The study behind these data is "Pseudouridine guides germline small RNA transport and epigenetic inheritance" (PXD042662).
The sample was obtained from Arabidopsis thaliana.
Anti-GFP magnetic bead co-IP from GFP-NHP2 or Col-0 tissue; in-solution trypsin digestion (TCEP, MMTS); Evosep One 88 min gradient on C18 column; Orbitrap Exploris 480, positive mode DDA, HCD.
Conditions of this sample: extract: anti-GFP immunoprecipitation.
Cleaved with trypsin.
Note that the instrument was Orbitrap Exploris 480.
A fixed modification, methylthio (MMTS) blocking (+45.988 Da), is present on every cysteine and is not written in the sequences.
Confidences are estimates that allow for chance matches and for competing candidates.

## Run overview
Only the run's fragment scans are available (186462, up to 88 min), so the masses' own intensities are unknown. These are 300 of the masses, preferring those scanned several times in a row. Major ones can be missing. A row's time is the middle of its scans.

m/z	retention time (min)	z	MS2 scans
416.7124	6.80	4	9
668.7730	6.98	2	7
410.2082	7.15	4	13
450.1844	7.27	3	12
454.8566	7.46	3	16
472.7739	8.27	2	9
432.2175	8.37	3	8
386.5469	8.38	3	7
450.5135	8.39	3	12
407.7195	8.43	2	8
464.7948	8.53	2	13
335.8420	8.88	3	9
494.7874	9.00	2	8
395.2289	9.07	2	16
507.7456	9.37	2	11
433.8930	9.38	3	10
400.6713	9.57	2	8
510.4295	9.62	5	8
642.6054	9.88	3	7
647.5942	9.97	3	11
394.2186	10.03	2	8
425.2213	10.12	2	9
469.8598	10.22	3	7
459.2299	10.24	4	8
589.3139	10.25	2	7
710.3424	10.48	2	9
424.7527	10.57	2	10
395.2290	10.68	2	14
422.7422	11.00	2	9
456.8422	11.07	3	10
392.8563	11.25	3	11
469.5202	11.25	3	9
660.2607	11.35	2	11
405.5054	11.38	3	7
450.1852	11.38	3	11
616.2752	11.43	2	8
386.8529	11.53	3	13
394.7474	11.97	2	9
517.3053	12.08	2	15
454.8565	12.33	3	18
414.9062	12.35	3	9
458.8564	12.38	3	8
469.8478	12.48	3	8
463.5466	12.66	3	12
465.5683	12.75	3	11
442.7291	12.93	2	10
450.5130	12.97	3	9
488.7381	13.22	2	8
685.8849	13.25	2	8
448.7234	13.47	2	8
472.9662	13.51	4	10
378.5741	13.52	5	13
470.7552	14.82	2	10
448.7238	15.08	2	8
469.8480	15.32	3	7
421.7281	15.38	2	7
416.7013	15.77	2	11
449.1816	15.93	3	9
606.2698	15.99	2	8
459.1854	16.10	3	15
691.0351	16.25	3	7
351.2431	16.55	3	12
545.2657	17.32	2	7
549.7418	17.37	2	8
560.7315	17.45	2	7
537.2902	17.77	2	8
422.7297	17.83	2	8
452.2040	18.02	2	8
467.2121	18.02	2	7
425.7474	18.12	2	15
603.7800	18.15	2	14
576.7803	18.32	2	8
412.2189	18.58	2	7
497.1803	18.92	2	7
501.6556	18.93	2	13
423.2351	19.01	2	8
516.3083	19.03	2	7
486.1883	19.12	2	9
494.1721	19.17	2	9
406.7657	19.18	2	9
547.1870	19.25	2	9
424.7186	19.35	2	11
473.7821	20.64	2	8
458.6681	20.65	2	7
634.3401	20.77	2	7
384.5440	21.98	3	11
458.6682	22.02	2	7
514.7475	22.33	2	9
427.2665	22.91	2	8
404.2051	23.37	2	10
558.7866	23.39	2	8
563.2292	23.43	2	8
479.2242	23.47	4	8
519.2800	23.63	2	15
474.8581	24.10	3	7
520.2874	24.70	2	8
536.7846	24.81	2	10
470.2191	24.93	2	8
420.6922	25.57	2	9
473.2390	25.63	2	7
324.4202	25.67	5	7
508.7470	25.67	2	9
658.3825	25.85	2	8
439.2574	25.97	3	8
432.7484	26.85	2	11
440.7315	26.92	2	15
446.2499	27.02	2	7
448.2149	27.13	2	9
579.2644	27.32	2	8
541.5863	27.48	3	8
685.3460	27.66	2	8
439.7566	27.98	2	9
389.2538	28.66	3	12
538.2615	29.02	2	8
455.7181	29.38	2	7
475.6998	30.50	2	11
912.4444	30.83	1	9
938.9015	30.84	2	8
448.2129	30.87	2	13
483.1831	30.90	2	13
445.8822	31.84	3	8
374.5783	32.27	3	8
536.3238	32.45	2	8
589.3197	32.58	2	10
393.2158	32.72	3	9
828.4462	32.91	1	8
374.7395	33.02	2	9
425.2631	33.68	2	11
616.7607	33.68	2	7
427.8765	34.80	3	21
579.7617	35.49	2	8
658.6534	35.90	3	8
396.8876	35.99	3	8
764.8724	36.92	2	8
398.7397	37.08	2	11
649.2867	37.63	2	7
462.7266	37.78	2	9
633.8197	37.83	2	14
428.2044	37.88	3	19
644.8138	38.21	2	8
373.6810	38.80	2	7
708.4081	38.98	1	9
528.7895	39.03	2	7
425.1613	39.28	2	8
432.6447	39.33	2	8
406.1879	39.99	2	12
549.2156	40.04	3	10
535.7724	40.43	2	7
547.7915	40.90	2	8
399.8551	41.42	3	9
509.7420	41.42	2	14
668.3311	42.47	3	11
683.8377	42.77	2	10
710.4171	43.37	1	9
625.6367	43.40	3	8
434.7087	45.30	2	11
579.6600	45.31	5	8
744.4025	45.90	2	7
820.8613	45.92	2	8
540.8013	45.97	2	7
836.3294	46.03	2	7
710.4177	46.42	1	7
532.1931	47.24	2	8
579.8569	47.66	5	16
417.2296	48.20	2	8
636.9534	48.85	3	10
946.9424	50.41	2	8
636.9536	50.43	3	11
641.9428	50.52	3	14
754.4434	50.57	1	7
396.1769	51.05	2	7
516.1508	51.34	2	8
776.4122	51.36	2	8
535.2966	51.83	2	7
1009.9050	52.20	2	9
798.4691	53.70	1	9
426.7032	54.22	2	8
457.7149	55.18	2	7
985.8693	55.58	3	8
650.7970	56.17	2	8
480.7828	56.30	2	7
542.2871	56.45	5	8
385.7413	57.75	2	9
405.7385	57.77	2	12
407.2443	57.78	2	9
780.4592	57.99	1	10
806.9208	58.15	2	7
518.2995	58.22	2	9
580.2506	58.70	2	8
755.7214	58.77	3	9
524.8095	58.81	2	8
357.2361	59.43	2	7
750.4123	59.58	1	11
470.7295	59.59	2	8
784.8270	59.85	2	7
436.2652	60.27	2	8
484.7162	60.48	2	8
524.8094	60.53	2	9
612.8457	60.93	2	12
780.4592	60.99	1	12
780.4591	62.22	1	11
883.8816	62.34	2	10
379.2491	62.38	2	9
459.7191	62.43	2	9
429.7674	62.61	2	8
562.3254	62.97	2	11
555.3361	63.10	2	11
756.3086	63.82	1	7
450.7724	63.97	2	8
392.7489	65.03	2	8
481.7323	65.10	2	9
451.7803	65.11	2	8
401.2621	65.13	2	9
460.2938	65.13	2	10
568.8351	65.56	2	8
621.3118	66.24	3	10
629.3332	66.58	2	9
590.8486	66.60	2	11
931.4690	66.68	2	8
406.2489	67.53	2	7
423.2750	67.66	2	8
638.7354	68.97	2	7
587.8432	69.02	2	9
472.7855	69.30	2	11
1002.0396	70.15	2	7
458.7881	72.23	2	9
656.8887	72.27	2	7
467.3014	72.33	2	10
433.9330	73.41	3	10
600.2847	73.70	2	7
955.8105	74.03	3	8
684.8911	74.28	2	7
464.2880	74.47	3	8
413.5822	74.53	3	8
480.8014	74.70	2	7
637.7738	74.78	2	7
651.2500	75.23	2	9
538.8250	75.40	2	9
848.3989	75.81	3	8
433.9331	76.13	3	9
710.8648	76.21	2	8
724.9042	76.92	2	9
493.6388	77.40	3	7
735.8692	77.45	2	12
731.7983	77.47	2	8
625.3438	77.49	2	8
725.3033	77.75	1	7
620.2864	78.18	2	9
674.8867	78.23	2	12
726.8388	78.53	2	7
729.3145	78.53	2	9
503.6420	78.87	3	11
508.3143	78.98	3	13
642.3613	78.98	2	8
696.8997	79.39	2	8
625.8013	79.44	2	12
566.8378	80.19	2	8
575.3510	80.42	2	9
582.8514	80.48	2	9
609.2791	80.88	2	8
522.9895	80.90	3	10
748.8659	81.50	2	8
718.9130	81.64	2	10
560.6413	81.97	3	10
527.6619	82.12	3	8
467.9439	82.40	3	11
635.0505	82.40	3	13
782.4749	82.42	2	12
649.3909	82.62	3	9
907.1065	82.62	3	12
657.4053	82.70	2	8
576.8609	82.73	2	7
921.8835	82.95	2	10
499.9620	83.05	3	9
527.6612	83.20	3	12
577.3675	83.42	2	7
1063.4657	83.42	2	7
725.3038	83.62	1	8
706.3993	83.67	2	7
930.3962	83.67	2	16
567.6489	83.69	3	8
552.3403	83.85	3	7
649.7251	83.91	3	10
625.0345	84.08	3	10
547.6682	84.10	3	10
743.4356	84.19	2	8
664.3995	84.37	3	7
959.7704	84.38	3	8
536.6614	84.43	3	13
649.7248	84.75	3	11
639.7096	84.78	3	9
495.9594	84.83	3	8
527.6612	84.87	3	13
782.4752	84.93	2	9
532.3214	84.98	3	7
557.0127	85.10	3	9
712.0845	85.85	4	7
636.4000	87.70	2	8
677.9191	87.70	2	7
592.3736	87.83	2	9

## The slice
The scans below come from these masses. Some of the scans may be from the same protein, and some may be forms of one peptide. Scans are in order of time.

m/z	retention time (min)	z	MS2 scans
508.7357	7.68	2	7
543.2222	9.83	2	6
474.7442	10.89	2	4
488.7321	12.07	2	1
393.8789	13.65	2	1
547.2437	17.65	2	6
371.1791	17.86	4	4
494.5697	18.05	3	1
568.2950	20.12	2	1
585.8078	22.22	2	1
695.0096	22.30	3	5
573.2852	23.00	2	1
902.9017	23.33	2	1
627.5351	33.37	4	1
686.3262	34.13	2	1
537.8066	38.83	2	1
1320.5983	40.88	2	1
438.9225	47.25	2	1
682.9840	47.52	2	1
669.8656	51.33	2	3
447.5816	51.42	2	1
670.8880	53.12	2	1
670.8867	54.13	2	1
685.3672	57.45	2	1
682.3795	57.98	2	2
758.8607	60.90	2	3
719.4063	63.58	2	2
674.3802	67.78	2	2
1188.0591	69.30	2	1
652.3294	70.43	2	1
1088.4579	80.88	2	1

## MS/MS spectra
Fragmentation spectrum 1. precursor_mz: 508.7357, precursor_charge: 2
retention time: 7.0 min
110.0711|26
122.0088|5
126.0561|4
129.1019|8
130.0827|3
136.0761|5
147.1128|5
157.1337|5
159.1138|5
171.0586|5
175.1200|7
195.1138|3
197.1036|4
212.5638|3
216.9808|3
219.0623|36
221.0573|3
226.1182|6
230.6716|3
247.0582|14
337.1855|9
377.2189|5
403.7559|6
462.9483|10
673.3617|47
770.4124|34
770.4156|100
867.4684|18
Peptide matches:
1. CPPPQTTAR 98%
Protein: Lysine--tRNA ligase, cytoplasmic (At3g11710, Q9ZPI1)
Assigned peaks: 175.1200 (y1), 673.3617 (y6), 337.1855 (y6++), 770.4156 (y7), 867.4684 (y8), 247.0582 (b2), 122.0088 (a1), 219.0623 (a2), 195.1138 (internal-PP), 226.1182 (internal-PQ)

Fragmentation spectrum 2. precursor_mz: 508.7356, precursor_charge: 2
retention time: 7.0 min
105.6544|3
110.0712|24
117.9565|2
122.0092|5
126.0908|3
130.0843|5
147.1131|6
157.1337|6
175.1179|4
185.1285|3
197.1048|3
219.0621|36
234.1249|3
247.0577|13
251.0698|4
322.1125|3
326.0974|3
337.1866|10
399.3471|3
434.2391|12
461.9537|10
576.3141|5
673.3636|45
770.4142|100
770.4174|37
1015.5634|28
The same precursor as scan 1 and at about the same time. The peaks in common include scan 1's b2, y1, y6, y6++ and y7.
Peptide matches:
1. CPPPQTTAR 99%
Protein: Lysine--tRNA ligase, cytoplasmic (At3g11710, Q9ZPI1)
Assigned peaks: 175.1179 (y1), 576.3141 (y5), 673.3636 (y6), 337.1866 (y6++), 770.4142 (y7), 434.2391 (y8++), 247.0577 (b2), 326.0974 (b3-H2O), 122.0092 (a1), 219.0621 (a2)

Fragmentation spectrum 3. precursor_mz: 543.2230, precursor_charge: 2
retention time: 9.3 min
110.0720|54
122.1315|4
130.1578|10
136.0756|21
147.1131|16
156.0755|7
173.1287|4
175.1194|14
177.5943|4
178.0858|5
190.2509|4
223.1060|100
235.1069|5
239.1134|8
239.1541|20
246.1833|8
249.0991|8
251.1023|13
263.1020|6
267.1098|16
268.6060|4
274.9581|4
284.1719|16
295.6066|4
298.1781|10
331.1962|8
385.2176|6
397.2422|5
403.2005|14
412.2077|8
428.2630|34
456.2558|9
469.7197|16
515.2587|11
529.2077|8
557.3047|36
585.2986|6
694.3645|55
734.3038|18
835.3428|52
Peptide matches:
1. SYTCEATHK 99%
Assigned peaks: 147.1131 (y1), 284.1719 (y2), 385.2176 (y3), 456.2558 (y4), 585.2986 (y5), 835.3428 (y7), 251.1023 (b2), 223.1060 (a2), 239.1134 (internal-TH), 110.0720 (imm(H)), 136.0756 (imm(Y))

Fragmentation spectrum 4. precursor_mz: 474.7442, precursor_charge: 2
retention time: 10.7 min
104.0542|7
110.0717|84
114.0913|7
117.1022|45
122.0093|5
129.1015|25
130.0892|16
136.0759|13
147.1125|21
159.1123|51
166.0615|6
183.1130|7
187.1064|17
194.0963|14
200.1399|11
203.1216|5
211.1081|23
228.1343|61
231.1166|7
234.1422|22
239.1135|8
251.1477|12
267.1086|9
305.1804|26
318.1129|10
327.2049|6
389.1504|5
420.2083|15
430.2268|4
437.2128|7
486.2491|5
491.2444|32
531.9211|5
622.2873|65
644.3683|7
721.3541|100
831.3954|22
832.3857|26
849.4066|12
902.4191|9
Peptide matches:
1. VQVMADASK 99%
Protein: Lysine--tRNA ligase, cytoplasmic (At3g11710, Q9ZPI1)
Assigned peaks: 147.1125 (y1), 234.1422 (y2), 305.1804 (y3), 420.2083 (y4), 491.2444 (y5), 622.2873 (y6), 721.3541 (y7), 849.4066 (y8), 228.1343 (b2), 327.2049 (b3), 129.1015 (y1-H2O), 831.3954 (y8-H2O), 832.3857 (y8-NH3), 211.1081 (b2-NH3), 200.1399 (a2), 203.1216 (internal-VM-CO), 231.1166 (internal-VM), 318.1129 (internal-MAD), 389.1504 (internal-MADA), 104.0542 (imm(M))

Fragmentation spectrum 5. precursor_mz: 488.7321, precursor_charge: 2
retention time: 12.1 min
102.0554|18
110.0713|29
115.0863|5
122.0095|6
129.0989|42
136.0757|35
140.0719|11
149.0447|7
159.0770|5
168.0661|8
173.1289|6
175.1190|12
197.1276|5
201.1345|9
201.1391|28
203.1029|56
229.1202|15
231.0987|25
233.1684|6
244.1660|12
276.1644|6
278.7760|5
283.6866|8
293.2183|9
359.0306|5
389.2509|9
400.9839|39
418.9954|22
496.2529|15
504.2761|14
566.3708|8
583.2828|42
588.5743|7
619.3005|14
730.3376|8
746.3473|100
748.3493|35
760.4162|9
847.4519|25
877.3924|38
Peptide matches:
1. VEEDDLTR 99%
Protein: ESCRT-related protein CHMP1A (CHMP1A, Q8LE58)
Assigned peaks: 175.1190 (y1), 276.1644 (y2), 389.2509 (y3), 504.2761 (y4), 619.3005 (y5), 748.3493 (y6), 877.3924 (y7), 229.1202 (b2), 730.3376 (y6-H2O), 102.0554 (imm(E))

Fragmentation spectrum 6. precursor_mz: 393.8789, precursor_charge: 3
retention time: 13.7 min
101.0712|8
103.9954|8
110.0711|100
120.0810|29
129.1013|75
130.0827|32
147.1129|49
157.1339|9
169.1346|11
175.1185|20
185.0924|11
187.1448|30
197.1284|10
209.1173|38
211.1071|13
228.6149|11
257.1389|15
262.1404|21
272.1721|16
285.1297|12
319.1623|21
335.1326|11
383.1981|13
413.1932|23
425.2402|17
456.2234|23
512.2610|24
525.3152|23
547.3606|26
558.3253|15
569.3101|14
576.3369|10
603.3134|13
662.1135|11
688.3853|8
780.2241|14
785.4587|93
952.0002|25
Peptide matches:
1. HFGAVVIHGDK 99%
Protein: DEAD-box ATP-dependent RNA helicase 40 (RH40, Q9SQV1)
Assigned peaks: 147.1129 (y1), 262.1404 (y2), 319.1623 (y3), 456.2234 (y4), 228.6149 (y4++), 569.3101 (y5), 285.1297 (b2), 413.1932 (b4), 512.2610 (b5), 129.1013 (y1-H2O), 257.1389 (a2), 110.0711 (imm(H)), 120.0810 (imm(F))

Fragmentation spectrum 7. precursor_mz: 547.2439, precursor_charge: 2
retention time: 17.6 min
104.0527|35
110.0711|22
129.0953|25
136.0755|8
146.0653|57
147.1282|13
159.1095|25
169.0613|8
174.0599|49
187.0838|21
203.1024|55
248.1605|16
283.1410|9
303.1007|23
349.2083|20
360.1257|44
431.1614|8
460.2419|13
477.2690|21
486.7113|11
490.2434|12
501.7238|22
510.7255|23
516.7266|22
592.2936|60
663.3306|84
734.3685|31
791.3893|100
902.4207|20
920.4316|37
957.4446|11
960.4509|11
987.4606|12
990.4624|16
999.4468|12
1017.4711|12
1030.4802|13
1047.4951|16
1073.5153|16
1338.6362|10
Peptide matches:
1. [Acetyl]-MEGAADQTTK 99%
Protein: Lysine--tRNA ligase, cytoplasmic (At3g11710, Q9ZPI1)
Assigned peaks: 248.1605 (y2), 349.2083 (y3), 477.2690 (y4), 592.2936 (y5), 663.3306 (y6), 734.3685 (y7), 791.3893 (y8), 920.4316 (y9), 174.0599 (b1), 303.1007 (b2), 360.1257 (b3), 431.1614 (b4), 460.2419 (y4-NH3), 902.4207 (y9-H2O), 146.0653 (a1), 203.1024 (internal-TT), 104.0527 (imm(M))

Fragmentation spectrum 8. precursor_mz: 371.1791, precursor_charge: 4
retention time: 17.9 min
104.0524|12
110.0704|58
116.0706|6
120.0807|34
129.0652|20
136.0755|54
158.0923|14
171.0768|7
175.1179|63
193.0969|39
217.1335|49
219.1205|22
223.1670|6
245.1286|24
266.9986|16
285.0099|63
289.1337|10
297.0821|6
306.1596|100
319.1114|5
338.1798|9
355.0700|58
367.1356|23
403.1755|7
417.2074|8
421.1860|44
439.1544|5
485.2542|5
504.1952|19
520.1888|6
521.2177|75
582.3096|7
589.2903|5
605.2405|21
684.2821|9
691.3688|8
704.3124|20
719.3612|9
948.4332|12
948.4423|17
Peptide matches:
1. PFVTHHNDLDMR 99%
Protein: Lysine--tRNA ligase, cytoplasmic (At3g11710, Q9ZPI1)
Assigned peaks: 175.1179 (y1), 306.1596 (y2), 421.1860 (y3), 245.1286 (b2), 582.3096 (b5), 719.3612 (b6), 417.2074 (b7++), 948.4332 (b8), 158.0923 (y1-NH3), 289.1337 (y2-NH3), 403.1755 (y3-H2O), 217.1335 (a2), 691.3688 (a6), 338.1798 (internal-VTH), 367.1356 (internal-HND), 485.2542 (internal-FVTH), 504.1952 (internal-HHND), 104.0524 (imm(M)), 110.0704 (imm(H)), 120.0807 (imm(F))

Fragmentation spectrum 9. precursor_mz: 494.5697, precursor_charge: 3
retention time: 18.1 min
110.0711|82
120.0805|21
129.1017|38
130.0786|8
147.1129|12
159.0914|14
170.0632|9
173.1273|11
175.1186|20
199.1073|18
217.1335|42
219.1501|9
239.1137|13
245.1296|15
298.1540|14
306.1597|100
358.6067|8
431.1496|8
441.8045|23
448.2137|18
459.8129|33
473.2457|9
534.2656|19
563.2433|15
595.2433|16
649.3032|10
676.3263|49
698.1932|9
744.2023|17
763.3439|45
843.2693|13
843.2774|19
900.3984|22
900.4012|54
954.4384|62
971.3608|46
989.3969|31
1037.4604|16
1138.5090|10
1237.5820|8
Same neutral mass as scan 8, at another charge and at about the same time. Shared peaks include scan 8's b2, y1 and y2.
Peptide matches:
1. PFVTHHNDLDMR 99%
Protein: Lysine--tRNA ligase, cytoplasmic (At3g11710, Q9ZPI1)
Assigned peaks: 175.1186 (y1), 306.1597 (y2), 534.2656 (y4), 649.3032 (y5), 763.3439 (y6), 900.3984 (y7), 1037.4604 (y8), 1138.5090 (y9), 1237.5820 (y10), 245.1296 (b2), 217.1335 (a2), 239.1137 (internal-TH), 110.0711 (imm(H)), 120.0805 (imm(F))

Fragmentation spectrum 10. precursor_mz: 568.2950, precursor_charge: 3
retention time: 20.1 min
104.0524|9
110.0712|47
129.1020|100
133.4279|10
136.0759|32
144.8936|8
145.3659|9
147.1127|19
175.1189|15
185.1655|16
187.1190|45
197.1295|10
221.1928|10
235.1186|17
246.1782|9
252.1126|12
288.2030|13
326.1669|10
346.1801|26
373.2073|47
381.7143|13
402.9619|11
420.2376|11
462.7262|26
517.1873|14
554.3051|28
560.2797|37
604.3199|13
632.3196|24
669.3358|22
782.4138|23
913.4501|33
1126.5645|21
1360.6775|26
Peptide matches:
1. DVKPHNVMIDHELR 99%
Protein: Casein kinase II subunit alpha-1 (CKA1, Q08467) (or a close relative)
Assigned peaks: 175.1189 (y1), 288.2030 (y2), 554.3051 (y4), 669.3358 (y5), 782.4138 (y6), 913.4501 (y7), 1126.5645 (y9), 632.3196 (y10++), 1360.6775 (y11), 346.1801 (b6++), 326.1669 (b3-NH3), 560.2797 (b5-NH3), 235.1186 (internal-PH), 104.0524 (imm(M)), 110.0712 (imm(H))

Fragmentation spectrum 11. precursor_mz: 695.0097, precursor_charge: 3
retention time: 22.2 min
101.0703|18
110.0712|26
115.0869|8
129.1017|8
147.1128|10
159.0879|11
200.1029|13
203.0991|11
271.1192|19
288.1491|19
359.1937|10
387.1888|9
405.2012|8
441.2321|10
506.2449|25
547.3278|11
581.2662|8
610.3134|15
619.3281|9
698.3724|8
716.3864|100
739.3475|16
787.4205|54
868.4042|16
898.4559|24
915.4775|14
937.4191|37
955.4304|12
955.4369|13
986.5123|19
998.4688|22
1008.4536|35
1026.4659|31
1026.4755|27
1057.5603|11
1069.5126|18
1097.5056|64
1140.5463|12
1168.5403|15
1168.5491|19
Peptide matches:
1. MRPPQEESAAAQAPLTEEK 99%
Protein: Lysine--tRNA ligase, cytoplasmic (At3g11710, Q9ZPI1)
Assigned peaks: 147.1128 (y1), 405.2012 (y3), 506.2449 (y4), 619.3281 (y5), 716.3864 (y6), 787.4205 (y7), 915.4775 (y8), 986.5123 (y9), 1057.5603 (y10), 288.1491 (b2), 610.3134 (b5), 739.3475 (b6), 868.4042 (b7), 955.4304 (b8), 1026.4659 (b9), 1097.5056 (b10), 1168.5403 (b11), 129.1017 (y1-H2O), 387.1888 (y3-H2O), 698.3724 (y6-H2O), 271.1192 (b2-NH3), 937.4191 (b8-H2O), 1008.4536 (b9-H2O), 998.4688 (a9), 1069.5126 (a10), 1140.5463 (a11), 200.1029 (internal-AQ), 441.2321 (internal-PLTE), 101.0703 (imm(Q))

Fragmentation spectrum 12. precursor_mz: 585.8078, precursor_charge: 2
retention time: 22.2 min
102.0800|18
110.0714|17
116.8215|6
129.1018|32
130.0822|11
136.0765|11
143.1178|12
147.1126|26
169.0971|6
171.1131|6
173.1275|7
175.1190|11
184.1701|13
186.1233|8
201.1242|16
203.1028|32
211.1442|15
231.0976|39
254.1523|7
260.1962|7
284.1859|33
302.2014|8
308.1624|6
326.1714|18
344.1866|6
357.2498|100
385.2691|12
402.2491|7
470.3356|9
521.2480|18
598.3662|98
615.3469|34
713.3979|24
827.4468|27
Peptide matches:
1. TELNDPVVQR 99%
Protein: Lysine--tRNA ligase, cytoplasmic (At3g11710, Q9ZPI1)
Assigned peaks: 175.1190 (y1), 402.2491 (y3), 598.3662 (y5), 713.3979 (y6), 827.4468 (y7), 231.0976 (b2), 344.1866 (b3), 326.1714 (b3-H2O), 203.1028 (a2)

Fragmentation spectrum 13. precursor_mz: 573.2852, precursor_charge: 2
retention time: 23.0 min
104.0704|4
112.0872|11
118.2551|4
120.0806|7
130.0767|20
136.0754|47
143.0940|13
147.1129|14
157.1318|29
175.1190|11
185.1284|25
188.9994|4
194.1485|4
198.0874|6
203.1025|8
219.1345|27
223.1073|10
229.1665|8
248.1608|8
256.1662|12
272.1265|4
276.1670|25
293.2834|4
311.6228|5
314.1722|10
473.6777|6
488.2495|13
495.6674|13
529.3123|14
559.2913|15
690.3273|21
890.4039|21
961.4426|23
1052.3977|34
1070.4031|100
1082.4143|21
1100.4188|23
Peptide matches:
1. ALAAEMAPDTR 99%
Protein: Short-chain dehydrogenase/reductase SDRA (SDRA, Q9S9W2)
Assigned peaks: 175.1190 (y1), 276.1670 (y2), 488.2495 (y4), 559.2913 (y5), 690.3273 (y6), 890.4039 (y8), 961.4426 (y9), 185.1284 (b2), 256.1662 (b3), 157.1318 (a2), 272.1265 (internal-AAE), 112.0872 (imm(R-NH3))

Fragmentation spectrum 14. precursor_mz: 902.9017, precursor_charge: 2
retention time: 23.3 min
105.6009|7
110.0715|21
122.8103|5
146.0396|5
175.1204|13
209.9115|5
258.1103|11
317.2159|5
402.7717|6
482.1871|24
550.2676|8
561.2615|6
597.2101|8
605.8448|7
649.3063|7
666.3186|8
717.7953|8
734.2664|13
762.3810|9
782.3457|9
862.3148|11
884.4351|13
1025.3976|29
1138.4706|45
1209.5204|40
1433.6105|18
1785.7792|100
Peptide matches:
1. QELSHALYQHDSACR picked at isotope +1 99%
Protein: Pre-mRNA-processing factor 19 homolog 2 (PRP19B, O22785)
Assigned peaks: 175.1204 (y1), 482.1871 (y4), 597.2101 (y5), 734.2664 (y6), 862.3148 (y7), 1025.3976 (y8), 1138.4706 (y9), 1209.5204 (y10), 1433.6105 (y12), 258.1103 (b2), 666.3186 (b6), 649.3063 (b6-NH3), 762.3810 (b7-NH3), 110.0715 (imm(H))

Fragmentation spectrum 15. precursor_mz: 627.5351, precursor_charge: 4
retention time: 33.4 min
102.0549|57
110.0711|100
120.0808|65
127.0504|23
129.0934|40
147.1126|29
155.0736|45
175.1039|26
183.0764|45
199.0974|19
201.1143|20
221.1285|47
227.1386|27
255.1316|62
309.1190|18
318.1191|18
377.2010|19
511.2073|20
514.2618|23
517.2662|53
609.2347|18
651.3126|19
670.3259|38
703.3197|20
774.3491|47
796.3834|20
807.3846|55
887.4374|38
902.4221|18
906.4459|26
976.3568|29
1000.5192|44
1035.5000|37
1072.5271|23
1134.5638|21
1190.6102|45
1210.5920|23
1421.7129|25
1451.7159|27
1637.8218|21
Peptide matches:
1. EAGNTFTCSVLHEGLHNHHTEK 90%
Assigned peaks: 147.1126 (y1), 377.2010 (y3), 514.2618 (y4), 902.4221 (y7), 1072.5271 (y9), 1451.7159 (y12), 1637.8218 (y14), 183.0764 (b2-H2O), 102.0549 (a1), 110.0711 (imm(H)), 120.0808 (imm(F))

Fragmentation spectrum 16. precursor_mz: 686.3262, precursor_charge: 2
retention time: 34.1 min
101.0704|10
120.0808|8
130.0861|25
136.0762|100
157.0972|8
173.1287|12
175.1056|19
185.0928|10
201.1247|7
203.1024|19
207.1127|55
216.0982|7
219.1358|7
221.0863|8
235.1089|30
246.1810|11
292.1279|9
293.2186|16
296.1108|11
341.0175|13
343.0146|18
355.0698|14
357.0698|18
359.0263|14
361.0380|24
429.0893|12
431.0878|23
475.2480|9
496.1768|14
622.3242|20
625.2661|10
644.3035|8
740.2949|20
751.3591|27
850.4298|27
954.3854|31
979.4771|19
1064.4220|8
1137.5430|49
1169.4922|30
Peptide matches:
1. YAGTEVEFNDVK 99%
Protein: 20 kDa chaperonin, chloroplastic (CPN20, O65282)
Assigned peaks: 246.1810 (y2), 475.2480 (y4), 622.3242 (y5), 751.3591 (y6), 850.4298 (y7), 979.4771 (y8), 1137.5430 (y10), 235.1089 (b2), 292.1279 (b3), 130.0861 (y1-NH3), 207.1127 (a2), 120.0808 (imm(F)), 136.0762 (imm(Y))

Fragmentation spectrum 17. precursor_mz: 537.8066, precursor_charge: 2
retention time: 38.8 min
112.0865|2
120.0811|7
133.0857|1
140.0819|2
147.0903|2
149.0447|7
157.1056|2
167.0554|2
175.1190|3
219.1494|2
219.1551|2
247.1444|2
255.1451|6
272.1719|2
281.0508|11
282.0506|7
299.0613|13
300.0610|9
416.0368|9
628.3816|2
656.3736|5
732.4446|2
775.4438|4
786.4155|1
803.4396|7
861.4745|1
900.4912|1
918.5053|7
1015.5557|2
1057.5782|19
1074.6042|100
Peptide matches:
1. RGELSIFPR 99%
Protein: Lysine--tRNA ligase, cytoplasmic (At3g11710, Q9ZPI1)
Assigned peaks: 175.1190 (y1), 272.1719 (y2), 732.4446 (y6), 861.4745 (y7), 918.5053 (y8), 656.3736 (b6), 803.4396 (b7), 900.4912 (b8), 255.1451 (y2-NH3), 786.4155 (b7-NH3), 628.3816 (a6), 775.4438 (a7), 1074.6042 (precursor), 112.0865 (imm(R-NH3)), 120.0811 (imm(F))

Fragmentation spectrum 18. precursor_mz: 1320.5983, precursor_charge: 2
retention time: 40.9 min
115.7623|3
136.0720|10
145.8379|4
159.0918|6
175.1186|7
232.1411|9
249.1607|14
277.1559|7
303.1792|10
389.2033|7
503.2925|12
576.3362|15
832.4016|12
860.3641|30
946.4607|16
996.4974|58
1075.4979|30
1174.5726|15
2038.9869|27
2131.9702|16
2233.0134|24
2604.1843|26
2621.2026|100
Peptide matches:
1. YIETYGSLNN[Deamidated]GDHVENAEESLAGR picked at isotope +1 60%
2. YIETYGSLN[Deamidated]NGDHVENAEESLAGR picked at isotope +1 15%
3. YIETYGSLNNGDHVENAEESLAGR picked at isotope +2 10%
Deamidation and a 13C precursor both add about 1 Da.
Protein: Lysine--tRNA ligase, cytoplasmic (At3g11710, Q9ZPI1)
Assigned peaks under the best match: 175.1186 (y1), 232.1411 (y2), 303.1792 (y3), 503.2925 (y5), 832.4016 (y8), 946.4607 (y9), 1075.4979 (y10), 1174.5726 (y11), 277.1559 (b2), 249.1607 (a2)

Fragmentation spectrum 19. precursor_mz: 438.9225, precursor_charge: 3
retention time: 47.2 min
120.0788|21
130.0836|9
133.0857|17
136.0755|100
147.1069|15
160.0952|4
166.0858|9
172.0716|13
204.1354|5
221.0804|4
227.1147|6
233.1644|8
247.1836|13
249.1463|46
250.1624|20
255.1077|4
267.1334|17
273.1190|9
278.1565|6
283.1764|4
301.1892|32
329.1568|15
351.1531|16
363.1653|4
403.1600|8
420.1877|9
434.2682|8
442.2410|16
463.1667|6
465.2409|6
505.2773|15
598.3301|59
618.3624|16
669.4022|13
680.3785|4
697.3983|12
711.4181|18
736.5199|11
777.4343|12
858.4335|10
Peptide matches:
1. RGDIVGVIGFPGK 99%
Protein: Lysine--tRNA ligase, cytoplasmic (At3g11710, Q9ZPI1)
Assigned peaks: 204.1354 (y2), 301.1892 (y3), 505.2773 (y5), 618.3624 (y6), 329.1568 (b3), 442.2410 (b4), 598.3301 (b6), 697.3983 (b7), 283.1764 (y3-H2O), 680.3785 (b7-NH3), 669.4022 (a7), 120.0788 (imm(F))

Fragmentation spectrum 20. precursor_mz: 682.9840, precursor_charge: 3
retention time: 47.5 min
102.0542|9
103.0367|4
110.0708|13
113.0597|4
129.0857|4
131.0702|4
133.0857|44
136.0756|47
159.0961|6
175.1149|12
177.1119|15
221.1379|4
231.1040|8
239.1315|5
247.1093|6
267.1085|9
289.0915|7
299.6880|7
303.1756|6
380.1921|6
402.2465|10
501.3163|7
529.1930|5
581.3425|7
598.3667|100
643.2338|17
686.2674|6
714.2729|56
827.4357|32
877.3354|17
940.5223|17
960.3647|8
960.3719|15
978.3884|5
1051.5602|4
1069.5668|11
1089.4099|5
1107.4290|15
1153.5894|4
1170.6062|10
Against scan 12, this peptide measures about 876.33 Da heavier. Shared peaks include that scan's y3, y5 and y7. Shifted by that mass: scan 12's b2 to 1107.4290 (b9 here).
Peptide matches:
1. HELCNAYTELNDPVVQR 99%
Protein: Lysine--tRNA ligase, cytoplasmic (At3g11710, Q9ZPI1)
Assigned peaks: 303.1756 (y2), 402.2465 (y3), 501.3163 (y4), 598.3667 (y5), 299.6880 (y5++), 827.4357 (y7), 940.5223 (y8), 1069.5668 (y9), 1170.6062 (y10), 267.1085 (b2), 380.1921 (b3), 529.1930 (b4), 643.2338 (b5), 714.2729 (b6), 877.3354 (b7), 978.3884 (b8), 1107.4290 (b9), 581.3425 (y5-NH3), 1051.5602 (y9-H2O), 1153.5894 (y10-NH3), 960.3719 (b8-H2O), 1089.4099 (b9-H2O), 102.0542 (imm(E)), 110.0708 (imm(H)), 136.0756 (imm(Y))

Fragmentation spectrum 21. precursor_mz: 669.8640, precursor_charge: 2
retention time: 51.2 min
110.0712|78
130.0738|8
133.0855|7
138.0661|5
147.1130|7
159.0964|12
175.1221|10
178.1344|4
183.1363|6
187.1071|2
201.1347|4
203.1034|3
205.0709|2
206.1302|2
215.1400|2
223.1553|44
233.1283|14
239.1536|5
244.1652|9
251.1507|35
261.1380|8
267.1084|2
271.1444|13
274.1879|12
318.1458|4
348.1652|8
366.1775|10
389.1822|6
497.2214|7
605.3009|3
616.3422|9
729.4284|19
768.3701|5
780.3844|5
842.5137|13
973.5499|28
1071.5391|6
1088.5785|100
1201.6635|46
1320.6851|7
Peptide matches:
1. HLDMILNVEVR 99%
Protein: Lysine--tRNA ligase, cytoplasmic (At3g11710, Q9ZPI1)
Assigned peaks: 175.1221 (y1), 274.1879 (y2), 616.3422 (y5), 729.4284 (y6), 842.5137 (y7), 973.5499 (y8), 1088.5785 (y9), 1201.6635 (y10), 251.1507 (b2), 366.1775 (b3), 497.2214 (b4), 348.1652 (b3-H2O), 223.1553 (a2), 110.0712 (imm(H))

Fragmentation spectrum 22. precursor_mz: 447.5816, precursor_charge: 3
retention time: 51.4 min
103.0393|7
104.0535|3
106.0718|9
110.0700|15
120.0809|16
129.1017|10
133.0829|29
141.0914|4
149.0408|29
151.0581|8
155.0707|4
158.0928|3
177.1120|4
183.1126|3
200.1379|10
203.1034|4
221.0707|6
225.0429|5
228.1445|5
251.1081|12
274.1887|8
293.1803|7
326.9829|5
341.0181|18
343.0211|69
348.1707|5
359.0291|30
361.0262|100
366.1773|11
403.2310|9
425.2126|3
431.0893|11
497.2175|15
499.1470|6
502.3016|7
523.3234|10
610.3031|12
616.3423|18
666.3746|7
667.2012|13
Peptide matches:
1. HLDMILNVEVR picked at isotope +2 99%
Protein: Lysine--tRNA ligase, cytoplasmic (At3g11710, Q9ZPI1)
Assigned peaks: 274.1887 (y2), 403.2310 (y3), 502.3016 (y4), 616.3423 (y5), 366.1773 (b3), 497.2175 (b4), 610.3031 (b5), 158.0928 (y1-NH3), 348.1707 (b3-H2O), 104.0535 (imm(M)), 110.0700 (imm(H))

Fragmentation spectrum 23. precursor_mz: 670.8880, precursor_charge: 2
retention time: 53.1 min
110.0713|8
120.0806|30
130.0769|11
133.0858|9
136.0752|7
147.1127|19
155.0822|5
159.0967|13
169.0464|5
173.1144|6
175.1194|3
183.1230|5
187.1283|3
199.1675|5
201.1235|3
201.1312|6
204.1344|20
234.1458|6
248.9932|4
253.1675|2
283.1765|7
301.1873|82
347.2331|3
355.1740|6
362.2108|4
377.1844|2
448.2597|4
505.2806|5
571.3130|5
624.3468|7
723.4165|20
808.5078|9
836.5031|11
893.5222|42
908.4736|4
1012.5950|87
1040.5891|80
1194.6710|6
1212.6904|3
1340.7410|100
Relative to scan 19, this peptide measures about 26.02 Da heavier. Shared peaks include that scan's y2, y3 and y5. Shifted by that mass: scan 19's b3 to 355.1740, b6 to 624.3468, b7 to 723.4165.
Peptide matches:
1. [Delta:H(2)C(2)]-RGDIVGVIGFPGK 60%
2. other 40%
Protein: Lysine--tRNA ligase, cytoplasmic (At3g11710, Q9ZPI1), if the peptide is right
Assigned peaks: 147.1127 (y1), 204.1344 (y2), 301.1873 (y3), 448.2597 (y4), 505.2806 (y5), 183.1230 (b1), 355.1740 (b3), 624.3468 (b6), 723.4165 (b7), 362.2108 (b7++), 836.5031 (b8), 893.5222 (b9), 1040.5891 (b10), 1194.6710 (b12), 283.1765 (y3-H2O), 571.3130 (y12-NH3++), 808.5078 (a8), 1012.5950 (a10), 155.0822 (internal-PG), 120.0806 (imm(F))

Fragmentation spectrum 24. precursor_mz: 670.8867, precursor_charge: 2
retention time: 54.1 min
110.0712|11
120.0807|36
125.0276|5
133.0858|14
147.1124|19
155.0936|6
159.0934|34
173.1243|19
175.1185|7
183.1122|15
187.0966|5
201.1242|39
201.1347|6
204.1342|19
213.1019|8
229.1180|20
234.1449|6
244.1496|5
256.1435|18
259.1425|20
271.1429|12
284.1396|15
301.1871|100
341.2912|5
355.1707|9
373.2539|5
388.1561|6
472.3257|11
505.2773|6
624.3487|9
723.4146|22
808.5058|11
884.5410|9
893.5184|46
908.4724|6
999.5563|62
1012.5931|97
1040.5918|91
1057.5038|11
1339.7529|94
Peptide matches:
1. [Delta:H(2)C(2)]-RGDIVGVIGFPGK 50%
2. other 50%
Protein: Lysine--tRNA ligase, cytoplasmic (At3g11710, Q9ZPI1), if the peptide is right
Assigned peaks: 147.1124 (y1), 204.1342 (y2), 301.1871 (y3), 505.2773 (y5), 355.1707 (b3), 624.3487 (b6), 723.4146 (b7), 893.5184 (b9), 1040.5918 (b10), 1012.5931 (a10), 120.0807 (imm(F))

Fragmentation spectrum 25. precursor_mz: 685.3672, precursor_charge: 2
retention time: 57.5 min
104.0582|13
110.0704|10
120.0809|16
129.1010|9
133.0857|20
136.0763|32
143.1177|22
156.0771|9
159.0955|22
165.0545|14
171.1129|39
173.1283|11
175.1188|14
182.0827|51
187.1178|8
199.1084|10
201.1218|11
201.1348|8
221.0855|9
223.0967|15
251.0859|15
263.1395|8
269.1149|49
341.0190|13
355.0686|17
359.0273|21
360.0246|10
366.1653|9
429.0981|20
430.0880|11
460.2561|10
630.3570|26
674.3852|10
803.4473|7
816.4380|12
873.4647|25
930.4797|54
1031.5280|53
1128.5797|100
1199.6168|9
Peptide matches:
1. GLAPTGGWGLGIDR 99%
Protein: Lysine--tRNA ligase, cytoplasmic (At3g11710, Q9ZPI1)
Assigned peaks: 175.1188 (y1), 460.2561 (y4), 630.3570 (y6), 816.4380 (y7), 873.4647 (y8), 930.4797 (y9), 1031.5280 (y10), 1128.5797 (y11), 1199.6168 (y12), 171.1129 (b2), 143.1177 (a2), 199.1084 (internal-PT)

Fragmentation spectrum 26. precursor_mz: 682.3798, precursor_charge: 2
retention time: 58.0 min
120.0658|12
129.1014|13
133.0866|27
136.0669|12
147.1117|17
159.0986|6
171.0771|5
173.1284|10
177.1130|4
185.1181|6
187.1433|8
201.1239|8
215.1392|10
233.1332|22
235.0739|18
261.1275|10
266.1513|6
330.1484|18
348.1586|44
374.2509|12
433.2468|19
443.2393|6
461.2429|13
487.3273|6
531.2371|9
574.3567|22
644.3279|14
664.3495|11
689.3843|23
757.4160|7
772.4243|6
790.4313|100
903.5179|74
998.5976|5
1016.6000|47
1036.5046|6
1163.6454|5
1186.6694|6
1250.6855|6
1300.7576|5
Peptide matches:
1. LSM[Oxidation]LLTDSLNIK 99%
Protein: Lysine--tRNA ligase, cytoplasmic (At3g11710, Q9ZPI1)
Assigned peaks: 147.1117 (y1), 487.3273 (y4), 574.3567 (y5), 689.3843 (y6), 790.4313 (y7), 903.5179 (y8), 1016.6000 (y9), 1163.6454 (y10), 201.1239 (b2), 348.1586 (b3), 461.2429 (b4), 129.1014 (y1-H2O), 772.4243 (y7-H2O), 998.5976 (y9-H2O), 1186.6694 (y11-CH4SO), 330.1484 (b3-H2O), 443.2393 (b4-H2O), 173.1284 (a2), 433.2468 (a4), 187.1433 (internal-LT-CO), 215.1392 (internal-LT), 233.1332 (internal-M[Oxidation]L-CO), 235.0739 (internal-SM[Oxidation]), 261.1275 (internal-M[Oxidation]L)

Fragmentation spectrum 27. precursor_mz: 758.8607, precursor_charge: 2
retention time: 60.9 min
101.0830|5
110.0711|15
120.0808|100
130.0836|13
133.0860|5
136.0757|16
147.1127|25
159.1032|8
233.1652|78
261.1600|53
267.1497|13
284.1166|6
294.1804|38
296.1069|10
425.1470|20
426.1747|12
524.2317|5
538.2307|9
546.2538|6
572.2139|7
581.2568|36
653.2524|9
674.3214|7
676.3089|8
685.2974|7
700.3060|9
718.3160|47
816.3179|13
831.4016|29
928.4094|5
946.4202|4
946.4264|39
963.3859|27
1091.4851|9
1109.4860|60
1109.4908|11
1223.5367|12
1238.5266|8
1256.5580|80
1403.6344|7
Peptide matches:
1. LFFYDLHGDDFK 99%
Protein: Lysine--tRNA ligase, cytoplasmic (At3g11710, Q9ZPI1)
Assigned peaks: 147.1127 (y1), 294.1804 (y2), 524.2317 (y4), 581.2568 (y5), 718.3160 (y6), 831.4016 (y7), 946.4264 (y8), 1109.4908 (y9), 1256.5580 (y10), 1403.6344 (y11), 261.1600 (b2), 1223.5367 (b10), 700.3060 (y6-H2O), 928.4094 (y8-H2O), 1091.4851 (y9-H2O), 233.1652 (a2), 110.0711 (imm(H)), 120.0808 (imm(F)), 136.0757 (imm(Y))

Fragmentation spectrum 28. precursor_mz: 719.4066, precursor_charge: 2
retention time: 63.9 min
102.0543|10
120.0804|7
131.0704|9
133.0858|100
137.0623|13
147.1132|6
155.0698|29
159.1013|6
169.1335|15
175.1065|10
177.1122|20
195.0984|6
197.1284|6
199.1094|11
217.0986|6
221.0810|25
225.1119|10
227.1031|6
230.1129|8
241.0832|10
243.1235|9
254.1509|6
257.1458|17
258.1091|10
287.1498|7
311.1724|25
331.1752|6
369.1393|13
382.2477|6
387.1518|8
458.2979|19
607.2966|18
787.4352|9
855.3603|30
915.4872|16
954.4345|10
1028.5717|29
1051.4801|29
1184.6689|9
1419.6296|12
Peptide matches:
1. [Delta:H(2)C(2)]-GGIGVIQIDEAALR 35%
2. other 65%
Protein: 5-methyltetrahydropteroyltriglutamate--homocysteine methyltransferase 1 (MS1, O50008) (or a close relative), if the peptide is right
Assigned peaks: 787.4352 (y7), 915.4872 (y8), 1028.5717 (y9), 1184.6689 (y11), 254.1509 (b3), 311.1724 (b4), 102.0543 (imm(E))

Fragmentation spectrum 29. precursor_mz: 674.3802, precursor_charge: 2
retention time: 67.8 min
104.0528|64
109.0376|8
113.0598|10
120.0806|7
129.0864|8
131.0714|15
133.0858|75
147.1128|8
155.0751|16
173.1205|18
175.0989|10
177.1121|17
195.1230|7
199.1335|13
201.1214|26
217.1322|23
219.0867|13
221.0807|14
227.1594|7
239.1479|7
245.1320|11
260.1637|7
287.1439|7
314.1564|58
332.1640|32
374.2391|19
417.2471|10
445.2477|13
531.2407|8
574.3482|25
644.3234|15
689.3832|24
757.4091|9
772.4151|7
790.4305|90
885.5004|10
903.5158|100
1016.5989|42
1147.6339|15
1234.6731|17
Compared with scan 26, the neutral mass is about 16.00 Da lighter. Shared peaks include scan 26's b2, y1, y6, y7, y8 and y9. Shifted by that mass: that scan's b3 to 332.1640, b4 to 445.2477, y10 to 1147.6339.
Peptide matches:
1. LSMLLTDSLNIK 99%
Protein: Lysine--tRNA ligase, cytoplasmic (At3g11710, Q9ZPI1)
Assigned peaks: 147.1128 (y1), 374.2391 (y3), 689.3832 (y6), 790.4305 (y7), 903.5158 (y8), 1016.5989 (y9), 1147.6339 (y10), 1234.6731 (y11), 201.1214 (b2), 332.1640 (b3), 445.2477 (b4), 772.4151 (y7-H2O), 885.5004 (y8-H2O), 314.1564 (b3-H2O), 245.1320 (internal-ML), 104.0528 (imm(M))

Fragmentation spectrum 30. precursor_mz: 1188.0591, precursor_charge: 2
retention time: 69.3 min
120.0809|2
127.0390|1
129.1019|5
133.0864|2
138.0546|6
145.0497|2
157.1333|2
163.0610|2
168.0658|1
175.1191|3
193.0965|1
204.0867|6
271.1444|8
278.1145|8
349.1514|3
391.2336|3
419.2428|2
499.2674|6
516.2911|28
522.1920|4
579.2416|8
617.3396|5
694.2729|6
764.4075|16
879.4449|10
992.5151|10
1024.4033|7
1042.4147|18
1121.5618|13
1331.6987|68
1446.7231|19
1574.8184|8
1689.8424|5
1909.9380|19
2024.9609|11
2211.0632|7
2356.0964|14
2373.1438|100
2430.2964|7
Peptide matches:
1. YNAN[Deamidated]GYDKDPIEIDFTPPFR picked at isotope +2 90%
Protein: Lysine--tRNA ligase, cytoplasmic (At3g11710, Q9ZPI1)
Assigned peaks: 175.1191 (y1), 419.2428 (y3), 516.2911 (y4), 617.3396 (y5), 764.4075 (y6), 879.4449 (y7), 992.5151 (y8), 1121.5618 (y9), 1331.6987 (y11), 1446.7231 (y12), 1574.8184 (y13), 1689.8424 (y14), 1909.9380 (y16), 2024.9609 (y17), 278.1145 (b2), 349.1514 (b3), 1042.4147 (b9), 499.2674 (y4-NH3), 1024.4033 (b9-H2O), 120.0809 (imm(F))

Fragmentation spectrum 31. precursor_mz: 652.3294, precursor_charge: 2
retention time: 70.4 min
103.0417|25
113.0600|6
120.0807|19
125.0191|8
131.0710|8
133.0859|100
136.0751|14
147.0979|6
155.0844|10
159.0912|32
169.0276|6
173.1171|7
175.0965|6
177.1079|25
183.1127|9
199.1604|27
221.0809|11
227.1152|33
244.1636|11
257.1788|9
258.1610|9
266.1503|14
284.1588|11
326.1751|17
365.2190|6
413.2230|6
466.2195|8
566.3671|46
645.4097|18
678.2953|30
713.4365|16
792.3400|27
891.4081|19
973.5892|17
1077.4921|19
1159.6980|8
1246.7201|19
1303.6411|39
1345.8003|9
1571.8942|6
Peptide matches:
1. ILWVNPDCGLK 99%
Protein: 5-methyltetrahydropteroyltriglutamate--homocysteine methyltransferase 1 (MS1, O50008) (or a close relative)
Assigned peaks: 466.2195 (y4), 678.2953 (y6), 792.3400 (y7), 891.4081 (y8), 1077.4921 (y9), 159.0912 (imm(W))

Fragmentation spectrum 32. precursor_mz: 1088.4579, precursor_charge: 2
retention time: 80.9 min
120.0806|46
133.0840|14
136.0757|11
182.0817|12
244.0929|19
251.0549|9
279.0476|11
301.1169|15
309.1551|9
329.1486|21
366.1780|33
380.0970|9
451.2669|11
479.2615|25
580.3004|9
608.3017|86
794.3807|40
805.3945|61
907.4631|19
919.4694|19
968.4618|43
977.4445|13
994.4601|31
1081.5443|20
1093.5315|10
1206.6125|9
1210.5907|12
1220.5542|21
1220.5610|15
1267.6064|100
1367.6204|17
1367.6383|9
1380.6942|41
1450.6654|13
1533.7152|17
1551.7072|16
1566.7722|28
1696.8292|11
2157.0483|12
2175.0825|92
Peptide matches:
1. NEGIDLTHNPEFTTCEFY 90%
Protein: Lysine--tRNA ligase, cytoplasmic (At3g11710, Q9ZPI1)
Assigned peaks: 182.0817 (y1), 329.1486 (y2), 244.0929 (b2), 301.1169 (b3), 994.4601 (b9), 1220.5542 (b11), 1367.6204 (b12), 977.4445 (b9-NH3), 1450.6654 (b13-H2O), 1551.7072 (b14-H2O), 380.0970 (internal-TCE), 120.0806 (imm(F)), 136.0757 (imm(Y))

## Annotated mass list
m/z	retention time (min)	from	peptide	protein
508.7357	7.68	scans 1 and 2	CPPPQTTAR	At3g11710
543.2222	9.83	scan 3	SYTCEATHK	-
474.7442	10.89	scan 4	VQVMADASK	At3g11710
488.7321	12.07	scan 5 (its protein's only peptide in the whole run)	VEEDDLTR	CHMP1A (rests on one peptide)
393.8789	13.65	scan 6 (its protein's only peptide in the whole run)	HFGAVVIHGDK	RH40 (rests on one peptide)
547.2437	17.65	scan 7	[Acetyl]-MEGAADQTTK	At3g11710
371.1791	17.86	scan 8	PFVTHHNDLDMR	At3g11710
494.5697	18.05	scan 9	PFVTHHNDLDMR	At3g11710
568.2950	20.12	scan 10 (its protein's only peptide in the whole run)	DVKPHNVMIDHELR	CKA1 (or a close relative) (rests on one peptide)
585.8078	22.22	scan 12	TELNDPVVQR	At3g11710
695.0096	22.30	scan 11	MRPPQEESAAAQAPLTEEK	At3g11710
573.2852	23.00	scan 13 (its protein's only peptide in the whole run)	ALAAEMAPDTR	SDRA (rests on one peptide)
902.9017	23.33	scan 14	QELSHALYQHDSACR picked at isotope +1	PRP19B
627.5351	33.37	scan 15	EAGNTFTCSVLHEGLHNHHTEK	-
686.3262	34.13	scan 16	YAGTEVEFNDVK	CPN20
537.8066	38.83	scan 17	RGELSIFPR	At3g11710
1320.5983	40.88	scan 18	YIETYGSLNN[Deamidated]GDHVENAEESLAGR picked at isotope +1 (uncertain)	At3g11710
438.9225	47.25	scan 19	RGDIVGVIGFPGK	At3g11710
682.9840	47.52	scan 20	HELCNAYTELNDPVVQR	At3g11710
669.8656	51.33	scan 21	HLDMILNVEVR	At3g11710
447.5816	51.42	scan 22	HLDMILNVEVR picked at isotope +2	At3g11710
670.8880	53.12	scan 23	[Delta:H(2)C(2)]-RGDIVGVIGFPGK (uncertain)	At3g11710, if the peptide is right
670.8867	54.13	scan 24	[Delta:H(2)C(2)]-RGDIVGVIGFPGK (only a guess)	At3g11710, if the peptide is right
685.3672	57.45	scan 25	GLAPTGGWGLGIDR	At3g11710
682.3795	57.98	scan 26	LSM[Oxidation]LLTDSLNIK	At3g11710
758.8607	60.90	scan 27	LFFYDLHGDDFK	At3g11710
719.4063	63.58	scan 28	[Delta:H(2)C(2)]-GGIGVIQIDEAALR (only a guess)	MS1 (or a close relative), if the peptide is right
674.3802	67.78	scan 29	LSMLLTDSLNIK	At3g11710
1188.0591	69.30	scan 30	YNAN[Deamidated]GYDKDPIEIDFTPPFR picked at isotope +2	At3g11710
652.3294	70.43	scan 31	ILWVNPDCGLK	MS1 (or a close relative)
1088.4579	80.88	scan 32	NEGIDLTHNPEFTTCEFY	At3g11710

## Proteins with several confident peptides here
- Scans 1, 2, 4, 7, 8, 9, 11, 12, 17, 18, 19, 20, 21, 22, 25, 26, 27, 29, 30 and 32: 16 peptides of Lysine--tRNA ligase, cytoplasmic (At3g11710, Q9ZPI1). These scans cover residues 1-10, 122-145, 156-176, 193-205, 208-216, 267-277, 318-329, 360-377, 409-428, 468-476, 527-543, 574-599 and 607-625 of its 626 residues. Scans 23 and 24 may belong here too.